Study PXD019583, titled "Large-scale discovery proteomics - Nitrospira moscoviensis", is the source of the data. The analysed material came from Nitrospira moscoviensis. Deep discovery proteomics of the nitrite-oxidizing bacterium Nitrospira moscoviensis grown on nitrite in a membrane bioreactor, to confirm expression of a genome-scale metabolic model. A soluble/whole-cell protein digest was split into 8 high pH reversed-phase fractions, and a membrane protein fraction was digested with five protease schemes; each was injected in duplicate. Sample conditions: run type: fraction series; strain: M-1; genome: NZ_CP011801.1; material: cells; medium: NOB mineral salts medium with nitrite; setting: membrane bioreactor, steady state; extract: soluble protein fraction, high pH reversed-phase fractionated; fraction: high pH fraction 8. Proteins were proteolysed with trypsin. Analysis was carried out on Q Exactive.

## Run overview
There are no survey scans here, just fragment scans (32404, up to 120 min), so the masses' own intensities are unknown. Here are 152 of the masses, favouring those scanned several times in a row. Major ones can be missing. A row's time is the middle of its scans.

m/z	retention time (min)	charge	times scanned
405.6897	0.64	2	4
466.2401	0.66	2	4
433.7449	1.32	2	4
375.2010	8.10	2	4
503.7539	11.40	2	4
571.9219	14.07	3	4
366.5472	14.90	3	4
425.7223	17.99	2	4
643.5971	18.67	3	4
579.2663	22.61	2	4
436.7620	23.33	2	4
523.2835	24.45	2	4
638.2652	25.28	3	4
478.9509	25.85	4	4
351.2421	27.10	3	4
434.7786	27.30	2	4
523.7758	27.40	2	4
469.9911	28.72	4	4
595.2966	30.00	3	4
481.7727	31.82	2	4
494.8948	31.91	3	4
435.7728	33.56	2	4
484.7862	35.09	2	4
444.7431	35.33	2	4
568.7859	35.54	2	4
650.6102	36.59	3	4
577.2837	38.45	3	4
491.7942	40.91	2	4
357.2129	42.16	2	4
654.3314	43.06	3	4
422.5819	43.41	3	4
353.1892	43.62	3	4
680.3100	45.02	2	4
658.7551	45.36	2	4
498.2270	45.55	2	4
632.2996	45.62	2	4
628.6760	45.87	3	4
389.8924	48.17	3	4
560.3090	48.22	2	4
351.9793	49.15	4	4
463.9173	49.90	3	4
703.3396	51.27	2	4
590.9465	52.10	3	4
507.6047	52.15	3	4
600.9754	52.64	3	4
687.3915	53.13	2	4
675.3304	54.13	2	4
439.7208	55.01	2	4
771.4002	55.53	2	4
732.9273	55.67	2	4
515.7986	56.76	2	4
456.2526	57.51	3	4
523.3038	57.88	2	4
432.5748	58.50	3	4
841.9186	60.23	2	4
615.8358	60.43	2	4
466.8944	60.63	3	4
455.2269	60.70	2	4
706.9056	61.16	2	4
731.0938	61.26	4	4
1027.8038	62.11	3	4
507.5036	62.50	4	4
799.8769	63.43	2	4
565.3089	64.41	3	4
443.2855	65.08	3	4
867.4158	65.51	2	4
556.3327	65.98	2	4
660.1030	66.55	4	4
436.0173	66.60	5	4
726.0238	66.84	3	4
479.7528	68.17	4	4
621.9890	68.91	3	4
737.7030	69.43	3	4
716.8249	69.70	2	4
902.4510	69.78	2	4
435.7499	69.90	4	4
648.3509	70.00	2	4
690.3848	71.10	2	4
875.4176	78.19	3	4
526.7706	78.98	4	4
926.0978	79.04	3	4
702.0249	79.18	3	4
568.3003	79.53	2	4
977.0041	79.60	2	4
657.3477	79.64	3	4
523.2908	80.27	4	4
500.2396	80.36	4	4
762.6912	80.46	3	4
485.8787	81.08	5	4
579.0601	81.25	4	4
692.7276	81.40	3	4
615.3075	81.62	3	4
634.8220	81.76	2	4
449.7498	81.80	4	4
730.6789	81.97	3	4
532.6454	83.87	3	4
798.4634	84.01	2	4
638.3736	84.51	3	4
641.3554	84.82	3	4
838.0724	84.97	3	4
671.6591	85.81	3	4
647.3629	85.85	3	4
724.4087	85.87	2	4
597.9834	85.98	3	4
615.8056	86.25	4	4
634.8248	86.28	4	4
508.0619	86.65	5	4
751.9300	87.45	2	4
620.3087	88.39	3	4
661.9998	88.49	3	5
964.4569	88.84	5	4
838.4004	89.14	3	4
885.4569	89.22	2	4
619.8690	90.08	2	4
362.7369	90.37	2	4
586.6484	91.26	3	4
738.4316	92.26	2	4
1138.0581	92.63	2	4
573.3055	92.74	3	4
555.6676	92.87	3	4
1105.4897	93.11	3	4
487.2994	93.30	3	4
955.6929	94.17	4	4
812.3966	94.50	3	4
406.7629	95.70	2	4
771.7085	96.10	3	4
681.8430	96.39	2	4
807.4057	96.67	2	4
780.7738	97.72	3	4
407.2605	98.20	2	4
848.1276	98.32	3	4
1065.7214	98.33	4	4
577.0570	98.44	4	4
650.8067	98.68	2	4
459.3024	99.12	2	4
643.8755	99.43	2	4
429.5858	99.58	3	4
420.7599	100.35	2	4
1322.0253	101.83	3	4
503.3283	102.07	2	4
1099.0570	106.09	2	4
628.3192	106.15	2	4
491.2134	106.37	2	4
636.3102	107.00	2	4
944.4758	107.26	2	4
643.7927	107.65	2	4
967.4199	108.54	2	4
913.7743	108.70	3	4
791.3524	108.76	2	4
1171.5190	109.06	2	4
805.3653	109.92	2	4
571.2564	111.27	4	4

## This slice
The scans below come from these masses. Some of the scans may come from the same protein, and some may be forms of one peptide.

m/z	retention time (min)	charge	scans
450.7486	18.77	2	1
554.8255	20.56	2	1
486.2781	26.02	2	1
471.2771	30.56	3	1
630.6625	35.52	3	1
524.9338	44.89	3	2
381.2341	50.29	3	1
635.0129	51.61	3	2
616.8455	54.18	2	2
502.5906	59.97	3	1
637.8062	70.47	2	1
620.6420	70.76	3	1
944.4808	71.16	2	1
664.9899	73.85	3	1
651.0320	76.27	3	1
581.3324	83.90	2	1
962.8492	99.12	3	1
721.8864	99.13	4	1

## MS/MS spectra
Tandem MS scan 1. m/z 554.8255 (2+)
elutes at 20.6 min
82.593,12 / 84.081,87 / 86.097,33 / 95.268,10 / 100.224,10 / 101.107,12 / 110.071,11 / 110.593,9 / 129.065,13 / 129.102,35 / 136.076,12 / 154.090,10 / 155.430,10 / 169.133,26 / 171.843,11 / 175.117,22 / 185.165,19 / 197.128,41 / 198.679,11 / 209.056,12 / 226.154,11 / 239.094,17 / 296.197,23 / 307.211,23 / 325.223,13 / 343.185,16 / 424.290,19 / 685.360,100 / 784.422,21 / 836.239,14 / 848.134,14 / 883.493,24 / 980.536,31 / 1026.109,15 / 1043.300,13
Peak assignments: y1 +R at 175.117, y6 at 685.360, y6 2+ at 343.185, y7 +V at 784.422, y8 +V at 883.493, y9 +P at 980.536, b2 +KP at 226.154, b3 +V at 325.223, b4 +V at 424.290, b3-H2O at 307.211, a1 at 101.107, int PV-CO at 169.133, int PV at 197.128, int PVV at 296.197, imm. K-NH3 at 84.081, imm. L/I at 86.097
Best match: KPVVPGDQLR, almost certain
From: 3-hydroxyacyl-[acyl-carrier-protein] dehydratase FabZ (fabZ, A0A0K2GGH0)

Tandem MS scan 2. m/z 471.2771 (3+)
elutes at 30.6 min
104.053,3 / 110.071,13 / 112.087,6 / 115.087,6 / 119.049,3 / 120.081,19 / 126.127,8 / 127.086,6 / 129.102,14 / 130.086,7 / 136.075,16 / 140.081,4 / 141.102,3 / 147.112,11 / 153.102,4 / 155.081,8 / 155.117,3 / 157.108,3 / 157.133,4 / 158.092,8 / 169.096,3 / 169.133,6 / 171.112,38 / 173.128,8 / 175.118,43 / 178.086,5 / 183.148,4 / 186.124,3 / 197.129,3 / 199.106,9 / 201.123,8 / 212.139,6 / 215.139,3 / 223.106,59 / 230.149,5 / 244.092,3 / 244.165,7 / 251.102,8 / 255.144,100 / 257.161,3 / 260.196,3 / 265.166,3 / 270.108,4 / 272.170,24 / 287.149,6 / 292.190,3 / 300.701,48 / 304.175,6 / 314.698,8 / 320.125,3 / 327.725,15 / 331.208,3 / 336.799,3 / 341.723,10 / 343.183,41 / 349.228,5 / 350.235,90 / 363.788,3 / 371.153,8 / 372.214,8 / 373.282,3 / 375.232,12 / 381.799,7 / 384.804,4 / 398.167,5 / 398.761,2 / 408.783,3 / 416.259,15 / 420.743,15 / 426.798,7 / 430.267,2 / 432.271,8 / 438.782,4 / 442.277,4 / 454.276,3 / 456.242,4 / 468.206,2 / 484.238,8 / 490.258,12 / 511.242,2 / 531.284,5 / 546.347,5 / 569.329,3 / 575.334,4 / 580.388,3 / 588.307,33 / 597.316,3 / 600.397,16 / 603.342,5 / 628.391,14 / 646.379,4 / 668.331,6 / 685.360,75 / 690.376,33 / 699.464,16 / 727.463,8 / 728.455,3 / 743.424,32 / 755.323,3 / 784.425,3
Compared with scan 1, this peptide measures about 303.17 Da heavier. Shared peaks include scan 1's y1, y6, y6 2+ and y7. Moved by the same mass: that scan's b3 to 628.391 (b5 here), b4 to 727.463 (b6 here).
Peak assignments: y1 +R at 175.118, y3 +QL at 416.259, y4 +D at 531.284, y5 +G at 588.307, y6 +P at 685.360, y6 2+ at 343.183, y7 +V at 784.425, b2 +FR at 304.175, b3 +K at 432.271, b4 2+ +P at 265.166, b5 +V at 628.391, b5 2+ at 314.698, b6 +V at 727.463, y1-H2O at 157.108, y1-NH3 at 158.092, y6-NH3 at 668.331, b2-NH3 at 287.149, a5 at 600.397, a6 at 699.464, int PGD at 270.108, int PGDQ at 398.167, imm. R-NH3 at 112.087, imm. F at 120.081
Best match: FRKPVVPGDQLR, almost certain
From: 3-hydroxyacyl-[acyl-carrier-protein] dehydratase FabZ (fabZ, A0A0K2GGH0)
Likely co-fragmented peptide: TPPASDLLK (2+, m/z 471.26): y1 at 147.112, b2 at 199.106, y2 at 260.196, y3 at 373.282, y5 at 575.334, y6 at 646.379, y7 at 743.424

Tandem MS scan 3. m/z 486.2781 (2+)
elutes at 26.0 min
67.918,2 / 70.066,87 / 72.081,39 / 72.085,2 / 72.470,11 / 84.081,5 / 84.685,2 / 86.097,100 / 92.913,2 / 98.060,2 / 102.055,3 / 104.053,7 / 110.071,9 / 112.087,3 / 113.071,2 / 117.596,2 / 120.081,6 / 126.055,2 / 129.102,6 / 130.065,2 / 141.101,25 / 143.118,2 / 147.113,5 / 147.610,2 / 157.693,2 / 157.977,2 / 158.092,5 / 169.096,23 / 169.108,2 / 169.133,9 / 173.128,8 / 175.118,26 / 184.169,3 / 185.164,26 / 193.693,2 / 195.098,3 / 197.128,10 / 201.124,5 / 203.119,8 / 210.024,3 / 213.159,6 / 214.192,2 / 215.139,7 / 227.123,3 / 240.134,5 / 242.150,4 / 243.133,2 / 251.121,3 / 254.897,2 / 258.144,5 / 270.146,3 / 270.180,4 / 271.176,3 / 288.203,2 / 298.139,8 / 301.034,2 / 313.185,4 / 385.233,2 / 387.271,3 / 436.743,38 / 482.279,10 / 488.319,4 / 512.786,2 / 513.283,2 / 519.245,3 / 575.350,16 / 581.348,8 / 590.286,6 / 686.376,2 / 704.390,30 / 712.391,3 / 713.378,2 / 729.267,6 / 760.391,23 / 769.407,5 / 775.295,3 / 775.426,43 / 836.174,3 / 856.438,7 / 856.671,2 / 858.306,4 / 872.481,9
Peak assignments: y1 +R at 175.118, y2 +L at 288.203, y3 +V at 387.271, y4 +T at 488.319, y5 +S at 575.350, y6 +E at 704.390, y7 +A at 775.426, y8 +P at 872.481, y8 2+ at 436.743, b2 +VP at 197.128, y1-NH3 at 158.092, y2-NH3 at 271.176, y6-H2O at 686.376, a2 at 169.133, int PA-CO at 141.101, int PA at 169.096, int TV-CO at 173.128, int VL-CO at 185.164, int TV at 201.124, int VL at 213.159, int PAE at 298.139, imm. P at 70.066, imm. V at 72.081, imm. L/I at 86.097, imm. E at 102.055, imm. R-NH3 at 112.087
Best match: VPAESTVLR, almost certain
From: DUF3422 domain-containing protein (NITMOv2_3590, A0A0K2GH96)

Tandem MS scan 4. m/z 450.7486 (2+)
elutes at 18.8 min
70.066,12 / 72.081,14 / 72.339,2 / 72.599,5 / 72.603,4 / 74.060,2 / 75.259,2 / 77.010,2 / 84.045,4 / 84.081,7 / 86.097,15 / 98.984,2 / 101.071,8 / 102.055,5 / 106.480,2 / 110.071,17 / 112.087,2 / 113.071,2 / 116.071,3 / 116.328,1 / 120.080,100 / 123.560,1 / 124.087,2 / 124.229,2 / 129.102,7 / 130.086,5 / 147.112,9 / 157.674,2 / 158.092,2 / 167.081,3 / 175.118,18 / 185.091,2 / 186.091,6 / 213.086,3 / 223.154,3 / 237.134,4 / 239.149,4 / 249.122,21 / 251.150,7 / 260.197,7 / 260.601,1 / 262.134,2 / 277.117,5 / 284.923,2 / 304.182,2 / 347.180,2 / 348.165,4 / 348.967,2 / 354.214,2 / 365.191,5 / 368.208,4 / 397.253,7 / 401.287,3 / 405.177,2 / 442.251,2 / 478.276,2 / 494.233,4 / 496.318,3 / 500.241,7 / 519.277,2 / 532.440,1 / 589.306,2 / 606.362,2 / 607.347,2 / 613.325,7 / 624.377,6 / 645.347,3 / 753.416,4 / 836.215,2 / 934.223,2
Peak assignments: y1 +K at 147.112, y2 +L at 260.197, y3 +H at 397.253, y4 +V at 496.318, y5 +Q at 624.377, y6 +E at 753.416, b2 +FE at 277.117, b3 +Q at 405.177, y1-H2O at 129.102, y1-NH3 at 130.086, y5-NH3 at 607.347, y5-NH3 2+ at 304.182, y6-H2O 2+ at 368.208, a2 at 249.122, int HL-CO at 223.154, int VH at 237.134, int HL at 251.150, int QVH at 365.191, int QVHL at 478.276, int EQVH at 494.233, imm. V at 72.081, imm. E-H2O at 84.045, imm. K-NH3 at 84.081, imm. L/I at 86.097, imm. Q at 101.071, imm. E at 102.055, imm. H at 110.071, imm. F at 120.080
Best match: FEQVHLK, almost certain
From: DUF3422 domain-containing protein (NITMOv2_3590, A0A0K2GH96)

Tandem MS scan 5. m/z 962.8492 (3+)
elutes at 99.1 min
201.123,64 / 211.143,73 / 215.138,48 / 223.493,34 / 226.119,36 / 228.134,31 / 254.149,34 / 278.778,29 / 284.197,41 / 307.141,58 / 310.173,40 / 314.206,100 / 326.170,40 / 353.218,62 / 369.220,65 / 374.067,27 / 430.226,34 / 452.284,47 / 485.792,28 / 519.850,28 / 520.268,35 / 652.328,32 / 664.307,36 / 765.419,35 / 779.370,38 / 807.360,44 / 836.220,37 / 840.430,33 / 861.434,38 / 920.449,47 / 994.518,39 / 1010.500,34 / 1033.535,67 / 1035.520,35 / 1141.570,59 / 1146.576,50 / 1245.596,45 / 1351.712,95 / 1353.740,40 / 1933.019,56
Peak assignments: y2 +YK at 310.173, y5 +DQV at 652.328, y6 +I at 765.419, y9 +SAA at 994.518, y10 +F at 1141.570, y12 +PL at 1351.712, b6 at 807.360, b7 +L at 920.449, b8 +L at 1033.535, y4-NH3 at 520.268, y15-NH3 2+ at 861.434, b3-H2O at 326.170, a2 at 215.138, a6 at 779.370
Best match: IETYYHLLLMQKPLFSAAIDQVYK at M+2, highly likely
From: DUF3422 domain-containing protein (NITMOv2_3590, A0A0K2GH96)

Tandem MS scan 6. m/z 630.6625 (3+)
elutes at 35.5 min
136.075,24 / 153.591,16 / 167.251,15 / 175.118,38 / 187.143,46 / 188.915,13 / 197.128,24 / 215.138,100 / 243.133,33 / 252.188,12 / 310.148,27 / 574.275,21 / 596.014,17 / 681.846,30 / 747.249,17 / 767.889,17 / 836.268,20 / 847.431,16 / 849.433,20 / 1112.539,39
Peak assignments: y1 +R at 175.118, y7 at 847.431, y10 +GHA at 1112.539, y12 2+ +HI at 681.846, y14 2+ +TA at 767.889, b2 +EI at 243.133, b16-H2O 2+ at 849.433, a2 at 215.138, int TAH at 310.148
Best match: EIITAHIGHANSETLQR, highly likely
From: DUF3422 domain-containing protein (NITMOv2_3590, A0A0K2GH96)

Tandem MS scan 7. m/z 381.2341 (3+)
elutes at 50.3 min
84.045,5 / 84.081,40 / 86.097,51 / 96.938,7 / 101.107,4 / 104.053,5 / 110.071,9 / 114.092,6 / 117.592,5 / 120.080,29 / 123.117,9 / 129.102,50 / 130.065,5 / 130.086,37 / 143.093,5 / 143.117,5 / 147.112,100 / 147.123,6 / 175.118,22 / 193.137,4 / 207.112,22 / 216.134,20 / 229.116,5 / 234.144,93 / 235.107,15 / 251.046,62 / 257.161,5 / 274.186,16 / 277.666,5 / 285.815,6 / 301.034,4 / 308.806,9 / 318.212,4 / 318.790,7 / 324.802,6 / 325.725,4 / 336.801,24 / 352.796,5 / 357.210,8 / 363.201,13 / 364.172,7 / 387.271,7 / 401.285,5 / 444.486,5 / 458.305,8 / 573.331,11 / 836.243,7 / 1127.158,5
Peak assignments: y1 +R at 175.118, y2 +V at 274.186, y3 +I at 387.271, y4 +A at 458.305, y5 +D at 573.331, b3 +LKD at 357.210, y2-NH3 at 257.161, imm. K-NH3 at 84.081, imm. L/I at 86.097, imm. K at 101.107
Best match: LKDIVDAIVR, almost certain
From: DUF3422 domain-containing protein (NITMOv2_3590, A0A0K2GH96)

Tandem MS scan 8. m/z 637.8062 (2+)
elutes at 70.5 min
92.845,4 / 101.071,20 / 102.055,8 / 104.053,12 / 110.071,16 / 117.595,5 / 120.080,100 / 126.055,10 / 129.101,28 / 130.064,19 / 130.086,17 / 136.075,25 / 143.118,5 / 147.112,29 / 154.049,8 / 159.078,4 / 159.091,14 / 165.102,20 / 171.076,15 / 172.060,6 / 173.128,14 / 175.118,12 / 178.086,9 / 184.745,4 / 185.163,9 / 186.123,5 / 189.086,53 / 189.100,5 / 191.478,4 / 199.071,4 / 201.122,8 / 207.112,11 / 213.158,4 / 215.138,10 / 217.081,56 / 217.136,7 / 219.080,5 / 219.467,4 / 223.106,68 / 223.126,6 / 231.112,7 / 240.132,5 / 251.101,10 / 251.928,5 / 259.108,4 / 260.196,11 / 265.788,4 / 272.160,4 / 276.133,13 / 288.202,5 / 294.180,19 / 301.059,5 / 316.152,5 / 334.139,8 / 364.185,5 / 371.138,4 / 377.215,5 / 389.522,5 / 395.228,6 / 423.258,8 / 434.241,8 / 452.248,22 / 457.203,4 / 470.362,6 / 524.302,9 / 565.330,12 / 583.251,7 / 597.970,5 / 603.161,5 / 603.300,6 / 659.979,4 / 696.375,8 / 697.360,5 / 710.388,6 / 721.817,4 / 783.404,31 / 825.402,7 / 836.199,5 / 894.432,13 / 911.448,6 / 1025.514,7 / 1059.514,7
Peak assignments: y1 +K at 147.112, y2 +F at 294.180, y3 +T at 395.228, y4 +G at 452.248, y5 +L at 565.330, y6 +M at 696.375, y7 +S at 783.404, b2 +SE at 217.081, y1-H2O at 129.101, y1-NH3 at 130.086, y3-H2O at 377.215, y4-H2O at 434.241, y8-NH3 at 894.432, b2-H2O at 199.071, a2 at 189.086, int SM at 219.080, int LGT at 272.160, int FQ at 276.133, imm. Q at 101.071, imm. E at 102.055, imm. M at 104.053, imm. F at 120.080
Best match: SEFQSMLGTFK, almost certain
From: DUF3422 domain-containing protein (NITMOv2_3590, A0A0K2GH96)

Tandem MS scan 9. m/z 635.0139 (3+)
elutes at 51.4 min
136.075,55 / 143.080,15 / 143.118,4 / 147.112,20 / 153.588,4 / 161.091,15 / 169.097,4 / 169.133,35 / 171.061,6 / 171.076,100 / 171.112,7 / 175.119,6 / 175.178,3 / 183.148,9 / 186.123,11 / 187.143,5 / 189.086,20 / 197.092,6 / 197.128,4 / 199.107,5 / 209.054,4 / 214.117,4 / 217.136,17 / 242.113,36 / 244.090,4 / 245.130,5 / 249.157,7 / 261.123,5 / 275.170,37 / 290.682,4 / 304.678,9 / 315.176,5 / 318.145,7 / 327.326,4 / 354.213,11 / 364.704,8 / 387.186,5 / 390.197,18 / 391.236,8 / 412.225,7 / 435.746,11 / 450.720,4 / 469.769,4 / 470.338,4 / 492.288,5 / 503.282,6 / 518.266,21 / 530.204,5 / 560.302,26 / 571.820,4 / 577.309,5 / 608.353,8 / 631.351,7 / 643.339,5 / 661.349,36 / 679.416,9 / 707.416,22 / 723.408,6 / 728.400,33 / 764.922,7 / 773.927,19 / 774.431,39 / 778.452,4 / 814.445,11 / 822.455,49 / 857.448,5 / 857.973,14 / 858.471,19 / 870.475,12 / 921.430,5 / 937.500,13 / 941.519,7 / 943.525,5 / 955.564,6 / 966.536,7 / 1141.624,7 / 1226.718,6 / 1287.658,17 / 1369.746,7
Peak assignments: y1 +K at 147.112, y3 +GA at 275.170, y4 +D at 390.197, y5 +I at 503.282, y6 +G at 560.302, y7 +T at 661.349, y8 +L at 774.431, y9 +Y at 937.500, y14 2+ at 723.408, y15 2+ +T at 773.927, y16 2+ +P at 822.455, y17 2+ +A at 857.973, b2 +ST at 189.086, b10 at 966.536, y7-H2O at 643.339, y15-H2O 2+ at 764.922, b2-H2O at 171.076, b3-H2O at 242.113, a2 at 161.091, int GI-CO at 143.118, int AP at 169.097, int PV-CO at 169.133, int GI at 171.112, int PV at 197.128, int PT at 199.107, int DGA at 244.090, int TGR at 315.176, int TGID at 387.186, int PTGRPV at 608.353, imm. Y at 136.075, y17 2+ isotope at 858.471
Best match: STAPTGRPVVYLTGIDGAK, almost certain
From: 3-hydroxyacyl-[acyl-carrier-protein] dehydratase FabZ (fabZ, A0A0K2GGH0)

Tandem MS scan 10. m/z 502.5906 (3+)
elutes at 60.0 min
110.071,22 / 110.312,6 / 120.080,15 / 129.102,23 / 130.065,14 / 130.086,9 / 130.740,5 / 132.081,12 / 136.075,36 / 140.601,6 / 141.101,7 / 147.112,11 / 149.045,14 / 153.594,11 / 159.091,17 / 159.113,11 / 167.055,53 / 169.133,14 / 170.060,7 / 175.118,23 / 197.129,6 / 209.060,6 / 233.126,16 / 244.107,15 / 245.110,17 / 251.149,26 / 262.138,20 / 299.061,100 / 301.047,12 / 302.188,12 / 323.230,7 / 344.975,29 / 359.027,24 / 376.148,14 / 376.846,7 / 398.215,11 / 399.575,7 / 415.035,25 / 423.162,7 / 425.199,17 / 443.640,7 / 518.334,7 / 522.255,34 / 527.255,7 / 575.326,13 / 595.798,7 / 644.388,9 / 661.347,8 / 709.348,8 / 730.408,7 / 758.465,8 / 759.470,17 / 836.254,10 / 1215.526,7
Peak assignments: y1 +K at 147.112, y2 +D at 262.138, y3 +Y at 425.199, y4 +P at 522.255, b2 +LH at 251.149, b3 +F at 398.215, b4 +E at 527.255, y1-H2O at 129.102, y1-NH3 at 130.086, y2-NH3 at 245.110, int PYD at 376.148, imm. H at 110.071, imm. F at 120.080, imm. Y at 136.075
Best match: LHFELSASVPYDK, almost certain
From: DUF3422 domain-containing protein (NITMOv2_3590, A0A0K2GH96)

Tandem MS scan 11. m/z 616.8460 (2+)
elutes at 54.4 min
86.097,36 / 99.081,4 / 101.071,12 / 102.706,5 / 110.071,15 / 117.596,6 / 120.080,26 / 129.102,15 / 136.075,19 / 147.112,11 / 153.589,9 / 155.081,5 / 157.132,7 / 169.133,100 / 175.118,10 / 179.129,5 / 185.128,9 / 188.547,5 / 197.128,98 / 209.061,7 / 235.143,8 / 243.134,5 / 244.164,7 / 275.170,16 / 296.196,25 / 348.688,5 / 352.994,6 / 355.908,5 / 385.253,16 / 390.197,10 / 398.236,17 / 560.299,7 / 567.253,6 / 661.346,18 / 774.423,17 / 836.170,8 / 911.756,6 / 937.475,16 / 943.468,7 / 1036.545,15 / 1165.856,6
Against scan 9, the neutral mass is about 670.34 Da lighter. Recurring here: scan 9's y1, y3, y4, y6 and y7. Moved by the same mass: scan 9's b10 to 296.196 (b3 here).
Peak assignments: y1 +K at 147.112, y3 +GA at 275.170, y4 +D at 390.197, y6 +GI at 560.299, y7 +T at 661.346, b2 +PV at 197.128, b3 +V at 296.196, y1-H2O at 129.102, a2 at 169.133, imm. L/I at 86.097, imm. Y at 136.075
Best match: PVVYLTGIDGAK, almost certain
From: 3-hydroxyacyl-[acyl-carrier-protein] dehydratase FabZ (fabZ, A0A0K2GGH0)

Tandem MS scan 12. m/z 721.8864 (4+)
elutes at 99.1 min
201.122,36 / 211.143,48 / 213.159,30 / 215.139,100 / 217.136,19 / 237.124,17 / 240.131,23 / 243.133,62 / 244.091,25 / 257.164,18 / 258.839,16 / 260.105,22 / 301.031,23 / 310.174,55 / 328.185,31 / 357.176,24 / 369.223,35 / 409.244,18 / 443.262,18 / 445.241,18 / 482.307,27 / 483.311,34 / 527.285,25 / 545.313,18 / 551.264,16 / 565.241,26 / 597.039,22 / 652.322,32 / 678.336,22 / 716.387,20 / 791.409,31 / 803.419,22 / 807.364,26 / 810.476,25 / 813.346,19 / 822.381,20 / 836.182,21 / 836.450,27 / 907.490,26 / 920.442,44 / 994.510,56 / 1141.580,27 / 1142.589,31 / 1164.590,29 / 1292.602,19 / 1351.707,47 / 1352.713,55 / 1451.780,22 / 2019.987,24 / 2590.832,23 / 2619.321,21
Peak assignments: y2 +YK at 310.174, y3 +V at 409.244, y5 +DQ at 652.322, y7 +AI at 836.450, y8 +A at 907.490, y9 +S at 994.510, y10 +F at 1141.580, y12 +PL at 1351.707, b2 +IE at 243.133, b6 at 807.364, b7 +L at 920.442, y8-H2O 2+ at 445.241, a2 at 215.139, int IDQ at 357.176, int TYYH at 565.241, y10 isotope at 1142.589, y12 isotope at 1352.713
Best match: IETYYHLLLMQKPLFSAAIDQVYK, highly likely
From: DUF3422 domain-containing protein (NITMOv2_3590, A0A0K2GH96)

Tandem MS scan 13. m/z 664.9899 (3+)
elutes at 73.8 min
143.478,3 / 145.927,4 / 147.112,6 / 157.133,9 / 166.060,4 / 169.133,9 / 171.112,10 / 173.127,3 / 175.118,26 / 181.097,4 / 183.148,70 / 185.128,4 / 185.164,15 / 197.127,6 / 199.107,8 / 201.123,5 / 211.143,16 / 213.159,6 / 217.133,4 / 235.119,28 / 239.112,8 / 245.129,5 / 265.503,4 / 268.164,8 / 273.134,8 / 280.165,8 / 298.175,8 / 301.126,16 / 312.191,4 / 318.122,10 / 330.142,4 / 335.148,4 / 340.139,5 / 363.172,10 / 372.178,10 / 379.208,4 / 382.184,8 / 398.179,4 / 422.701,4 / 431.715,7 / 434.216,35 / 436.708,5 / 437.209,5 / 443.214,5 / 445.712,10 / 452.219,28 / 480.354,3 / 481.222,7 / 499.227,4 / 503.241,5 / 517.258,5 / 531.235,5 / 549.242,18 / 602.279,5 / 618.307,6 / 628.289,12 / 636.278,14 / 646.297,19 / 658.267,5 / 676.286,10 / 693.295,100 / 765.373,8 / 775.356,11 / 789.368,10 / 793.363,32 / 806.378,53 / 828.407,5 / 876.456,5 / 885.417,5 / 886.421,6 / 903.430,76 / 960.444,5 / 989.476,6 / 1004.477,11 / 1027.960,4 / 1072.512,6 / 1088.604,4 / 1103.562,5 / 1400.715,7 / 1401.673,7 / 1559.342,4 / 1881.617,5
Peak assignments: y1 +R at 175.118, y2 +C(cam) at 335.148, y3 +V at 434.216, y4 +D at 549.242, y5 +S at 636.278, y6 +G at 693.295, y7 +L at 806.378, y8 +P at 903.430, y8 2+ at 452.219, y9 +T at 1004.477, b2 +FP at 245.129, b3 +H at 382.184, b5 +YT at 646.297, b6 +F at 793.363, b7 2+ +P at 445.712, b8 +V at 989.476, y2-NH3 at 318.122, y4-H2O at 531.235, y8-H2O at 885.417, y8-H2O 2+ at 443.214, b5-H2O at 628.289, b6-H2O at 775.356, b7-H2O 2+ at 436.708, b9-H2O at 1072.512, a2 at 217.133, a6 at 765.373, int PV-CO at 169.133, int LG at 171.112, int VT-CO at 173.127, int TP-H2O at 181.097, int PL-CO at 183.148, int PV at 197.127, int TP at 199.107, int VT at 201.123, int PL at 211.143, int PH at 235.119, int PLG at 268.164, int HY-CO at 273.134, int PVT-H2O at 280.165, int PVT at 298.175, int HY at 301.126, int TPL at 312.191, int PHY at 398.179, int PHYT at 499.227, y8-H2O isotope at 886.421
Best match: FPHYTFPVTPLGSDVC(cam)R, almost certain
From: DUF3422 domain-containing protein (NITMOv2_3590, A0A0K2GH96)

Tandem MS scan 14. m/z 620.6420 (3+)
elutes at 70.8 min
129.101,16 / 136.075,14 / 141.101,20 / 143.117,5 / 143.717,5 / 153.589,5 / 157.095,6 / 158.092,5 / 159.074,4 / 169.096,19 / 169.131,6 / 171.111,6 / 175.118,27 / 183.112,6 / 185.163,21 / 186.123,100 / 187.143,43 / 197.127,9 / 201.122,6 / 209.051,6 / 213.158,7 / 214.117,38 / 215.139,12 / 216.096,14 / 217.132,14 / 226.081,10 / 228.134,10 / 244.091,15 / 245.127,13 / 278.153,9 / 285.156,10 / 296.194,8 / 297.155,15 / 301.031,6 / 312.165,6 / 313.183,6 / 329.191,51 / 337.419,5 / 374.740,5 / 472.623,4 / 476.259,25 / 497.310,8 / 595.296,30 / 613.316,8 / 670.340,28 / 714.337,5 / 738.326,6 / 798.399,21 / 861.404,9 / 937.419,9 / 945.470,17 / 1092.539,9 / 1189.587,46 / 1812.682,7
Peak assignments: y1 +R at 175.118, y3 +PG at 329.191, y4 +F at 476.259, y5 +H at 613.316, y6 +G at 670.340, y7 +Q at 798.399, y8 +F at 945.470, y9 +F at 1092.539, y10 +P at 1189.587, y10 2+ at 595.296, b2 +NV at 214.117, y1-NH3 at 158.092, y3-NH3 at 312.165, b3-H2O at 297.155, a2 at 186.123, int VT-H2O at 183.112, int TI-CO at 187.143, int TI-H2O at 197.127, int VT at 201.122, int TI at 215.139, int NE-CO at 216.096, int PF-CO at 217.132, int NE-H2O at 226.081, int IN at 228.134, int NE at 244.091, int PF at 245.127, int PFFQGH at 714.337
Best match: NVTINEPFFQGHFPGR, almost certain
From: 3-hydroxyacyl-[acyl-carrier-protein] dehydratase FabZ (fabZ, A0A0K2GGH0)

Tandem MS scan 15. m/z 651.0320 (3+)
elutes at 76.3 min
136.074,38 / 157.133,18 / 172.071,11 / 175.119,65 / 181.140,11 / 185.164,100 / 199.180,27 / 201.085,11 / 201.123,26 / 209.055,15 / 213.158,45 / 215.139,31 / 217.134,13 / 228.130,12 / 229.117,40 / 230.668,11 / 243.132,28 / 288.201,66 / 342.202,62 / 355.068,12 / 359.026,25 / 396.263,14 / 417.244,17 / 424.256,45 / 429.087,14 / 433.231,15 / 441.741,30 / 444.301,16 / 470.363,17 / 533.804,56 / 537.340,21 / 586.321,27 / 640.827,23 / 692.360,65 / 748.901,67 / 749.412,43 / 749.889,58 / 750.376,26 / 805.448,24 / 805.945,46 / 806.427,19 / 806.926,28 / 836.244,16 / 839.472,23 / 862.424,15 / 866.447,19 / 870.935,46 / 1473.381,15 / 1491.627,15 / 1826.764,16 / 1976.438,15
Peak assignments: y1 +R at 175.119, y2 +L at 288.201, y3 +E at 417.244, y7 2+ at 441.741, y9 2+ +AL at 533.804, y12 2+ +TTD at 692.360, y13 2+ +L at 748.901, y14 2+ +L at 805.448, b2 +LD at 229.117, b3 +I at 342.202, y7-NH3 2+ at 433.231, a2 at 201.123, y14 2+ isotope at 805.945
Best match: LDILLTTDALPPRDELR, almost certain
From: DUF3422 domain-containing protein (NITMOv2_3590, A0A0K2GH96)

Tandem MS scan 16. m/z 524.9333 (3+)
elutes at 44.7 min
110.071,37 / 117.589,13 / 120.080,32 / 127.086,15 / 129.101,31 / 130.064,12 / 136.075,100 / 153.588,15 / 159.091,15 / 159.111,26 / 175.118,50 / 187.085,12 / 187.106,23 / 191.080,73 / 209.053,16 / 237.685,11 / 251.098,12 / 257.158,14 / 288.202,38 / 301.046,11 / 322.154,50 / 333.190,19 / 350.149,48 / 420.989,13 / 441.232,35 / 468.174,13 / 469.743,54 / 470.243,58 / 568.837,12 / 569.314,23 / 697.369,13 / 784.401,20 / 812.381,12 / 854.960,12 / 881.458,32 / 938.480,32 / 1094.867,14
Peak assignments: y1 +R at 175.118, y3 +AS at 333.190, y4 +H at 470.243, y5 +V at 569.314, y6 +Q at 697.369, y7 +S at 784.401, y8 +P at 881.458, y8 2+ at 441.232, y9 +G at 938.480, y9 2+ at 469.743, b2 +YW at 350.149, a2 at 322.154, int VS-CO at 159.111, int VS at 187.106, imm. H at 110.071, imm. Y at 136.075, imm. W at 159.091
Best match: YWVSVGPSQVHASR, almost certain
From: DUF3422 domain-containing protein (NITMOv2_3590, A0A0K2GH96)

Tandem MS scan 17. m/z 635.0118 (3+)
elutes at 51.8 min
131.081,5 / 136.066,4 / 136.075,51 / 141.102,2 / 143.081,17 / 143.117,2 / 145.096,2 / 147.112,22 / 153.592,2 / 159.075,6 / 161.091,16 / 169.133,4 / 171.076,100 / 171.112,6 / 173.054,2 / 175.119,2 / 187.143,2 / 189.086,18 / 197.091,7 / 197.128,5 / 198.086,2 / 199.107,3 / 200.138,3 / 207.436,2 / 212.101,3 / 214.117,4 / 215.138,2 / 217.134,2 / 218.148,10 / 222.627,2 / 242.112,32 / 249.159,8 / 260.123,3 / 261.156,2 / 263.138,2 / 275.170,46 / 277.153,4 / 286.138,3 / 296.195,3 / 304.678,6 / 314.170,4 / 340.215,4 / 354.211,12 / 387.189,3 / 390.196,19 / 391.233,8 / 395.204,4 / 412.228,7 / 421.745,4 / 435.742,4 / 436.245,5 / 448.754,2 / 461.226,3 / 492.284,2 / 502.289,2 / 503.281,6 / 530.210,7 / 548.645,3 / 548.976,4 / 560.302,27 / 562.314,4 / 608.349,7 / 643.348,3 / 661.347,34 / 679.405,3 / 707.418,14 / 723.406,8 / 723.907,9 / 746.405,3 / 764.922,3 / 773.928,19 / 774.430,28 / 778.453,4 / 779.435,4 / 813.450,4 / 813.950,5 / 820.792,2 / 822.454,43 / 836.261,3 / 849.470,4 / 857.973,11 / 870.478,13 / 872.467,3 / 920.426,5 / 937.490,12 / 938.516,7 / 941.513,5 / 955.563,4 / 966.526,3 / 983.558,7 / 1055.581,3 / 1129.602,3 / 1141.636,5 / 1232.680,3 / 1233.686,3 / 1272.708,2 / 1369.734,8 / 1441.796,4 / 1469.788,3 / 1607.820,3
The same precursor as scan 9 and at about the same time. Shared peaks include scan 9's y6, y7, y8, y9, y14 2+, y15 2+, y16 2+ and y17 2+.
Peak assignments: y1 +K at 147.112, y2 +A at 218.148, y3 +G at 275.170, y4 +D at 390.196, y5 +I at 503.281, y6 +G at 560.302, y7 +T at 661.347, y8 +L at 774.430, y9 +Y at 937.490, y12 +PVV at 1232.680, y14 2+ +GR at 723.406, y15 2+ +T at 773.928, y16 2+ +P at 822.454, y17 2+ +A at 857.973, b2 +ST at 189.086, b3 +A at 260.123, b10 at 966.526, b11 +Y at 1129.602, y2-H2O at 200.138, y15-H2O 2+ at 764.922, y16-H2O 2+ at 813.450, b2-H2O at 171.076, b3-H2O at 242.112, a2 at 161.091, int TG-CO at 131.081, int GI-CO at 143.117, int TG at 159.075, int PV-CO at 169.133, int GI at 171.112, int DG at 173.054, int LT-CO at 187.143, int PV at 197.128, int PT at 199.107, int LT at 215.138, int YL-CO at 249.159, int VY at 263.138, int YL at 277.153, int GID at 286.138, int PVV at 296.195, int PTGR at 412.228, int PTGRPV at 608.349, imm. Y at 136.075, y14 2+ isotope at 723.907, y16-H2O 2+ isotope at 813.950, y12 isotope at 1233.686
Best match: STAPTGRPVVYLTGIDGAK, almost certain
From: 3-hydroxyacyl-[acyl-carrier-protein] dehydratase FabZ (fabZ, A0A0K2GGH0)

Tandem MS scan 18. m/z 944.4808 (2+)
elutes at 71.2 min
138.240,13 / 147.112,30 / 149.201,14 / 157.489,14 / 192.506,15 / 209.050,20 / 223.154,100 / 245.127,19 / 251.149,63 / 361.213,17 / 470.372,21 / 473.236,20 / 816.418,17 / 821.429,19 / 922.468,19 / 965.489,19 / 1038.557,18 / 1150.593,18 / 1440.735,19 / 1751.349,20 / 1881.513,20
Peak assignments: no assignments
Best match: unknown

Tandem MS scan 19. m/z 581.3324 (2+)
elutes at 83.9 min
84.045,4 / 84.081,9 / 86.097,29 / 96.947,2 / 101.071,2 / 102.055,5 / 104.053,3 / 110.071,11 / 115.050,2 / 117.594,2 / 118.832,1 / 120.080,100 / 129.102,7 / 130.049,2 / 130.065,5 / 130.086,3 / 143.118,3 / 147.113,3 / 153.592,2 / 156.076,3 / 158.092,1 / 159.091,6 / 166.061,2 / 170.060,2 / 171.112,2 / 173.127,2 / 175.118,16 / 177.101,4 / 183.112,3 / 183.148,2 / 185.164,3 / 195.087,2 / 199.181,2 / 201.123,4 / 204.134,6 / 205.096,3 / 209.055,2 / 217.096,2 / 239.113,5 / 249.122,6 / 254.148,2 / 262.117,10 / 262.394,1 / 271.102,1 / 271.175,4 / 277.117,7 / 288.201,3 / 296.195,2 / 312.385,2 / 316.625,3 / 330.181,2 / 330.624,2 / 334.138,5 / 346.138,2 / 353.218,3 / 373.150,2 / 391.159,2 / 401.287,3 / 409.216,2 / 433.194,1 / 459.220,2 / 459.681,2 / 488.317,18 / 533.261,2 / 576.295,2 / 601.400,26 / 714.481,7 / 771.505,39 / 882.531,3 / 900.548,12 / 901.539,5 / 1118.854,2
Peak assignments: y1 +R at 175.118, y2 +I at 288.201, y3 +I at 401.287, y4 +S at 488.317, y5 +I at 601.400, y6 +I at 714.481, y7 +G at 771.505, y8 +E at 900.548, b2 +GG at 115.050, b3 +F at 262.117, b4 +E at 391.159, y1-NH3 at 158.092, y2-NH3 at 271.175, y8-H2O at 882.531, b4-H2O at 373.150, int GI-CO at 143.118, int GI at 171.112, int IS-CO at 173.127, int GF-CO at 177.101, int IS-H2O at 183.112, int IS at 201.123, int GF at 205.096, int FE-CO at 249.122, int FE at 277.117, int GFE at 334.138, imm. E-H2O at 84.045, imm. L/I at 86.097, imm. E at 102.055, imm. F at 120.080
Best match: GGFEGIISIIR, almost certain
From: DUF3422 domain-containing protein (NITMOv2_3590, A0A0K2GH96)

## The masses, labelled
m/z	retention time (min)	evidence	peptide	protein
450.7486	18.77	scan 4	FEQVHLK	DUF3422 domain-containing protein (A0A0K2GH96)
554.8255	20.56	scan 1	KPVVPGDQLR	fabZ
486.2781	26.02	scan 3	VPAESTVLR	DUF3422 domain-containing protein (A0A0K2GH96)
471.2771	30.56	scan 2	FRKPVVPGDQLR	fabZ
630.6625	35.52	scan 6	EIITAHIGHANSETLQR	DUF3422 domain-containing protein (A0A0K2GH96)
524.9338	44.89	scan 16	YWVSVGPSQVHASR	DUF3422 domain-containing protein (A0A0K2GH96)
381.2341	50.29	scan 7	LKDIVDAIVR	DUF3422 domain-containing protein (A0A0K2GH96)
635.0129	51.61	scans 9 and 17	STAPTGRPVVYLTGIDGAK	fabZ
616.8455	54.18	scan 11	PVVYLTGIDGAK	fabZ
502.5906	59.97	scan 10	LHFELSASVPYDK	DUF3422 domain-containing protein (A0A0K2GH96)
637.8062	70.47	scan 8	SEFQSMLGTFK	DUF3422 domain-containing protein (A0A0K2GH96)
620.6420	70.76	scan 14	NVTINEPFFQGHFPGR	fabZ
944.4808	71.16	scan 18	unlabelled	-
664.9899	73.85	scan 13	FPHYTFPVTPLGSDVC(cam)R	DUF3422 domain-containing protein (A0A0K2GH96)
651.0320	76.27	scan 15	LDILLTTDALPPRDELR	DUF3422 domain-containing protein (A0A0K2GH96)
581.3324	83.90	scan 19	GGFEGIISIIR	DUF3422 domain-containing protein (A0A0K2GH96)
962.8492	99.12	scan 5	IETYYHLLLMQKPLFSAAIDQVYK at M+2	DUF3422 domain-containing protein (A0A0K2GH96)
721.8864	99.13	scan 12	IETYYHLLLMQKPLFSAAIDQVYK	DUF3422 domain-containing protein (A0A0K2GH96)

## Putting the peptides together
- Scans 1, 2, 9, 11, 14 and 17: 5 peptides of 3-hydroxyacyl-[acyl-carrier-protein] dehydratase FabZ (fabZ, A0A0K2GGH0). These scans cover residues 36-51 and 74-104 of its 144 residues.
- Scans 3, 4, 5, 6, 7, 8, 10, 12, 13, 15, 16 and 19: 11 peptides of DUF3422 domain-containing protein (NITMOv2_3590, A0A0K2GH96). These scans cover residues 55-74, 123-156, 190-244, 247-263, 282-294 and 341-351 of its 455 residues.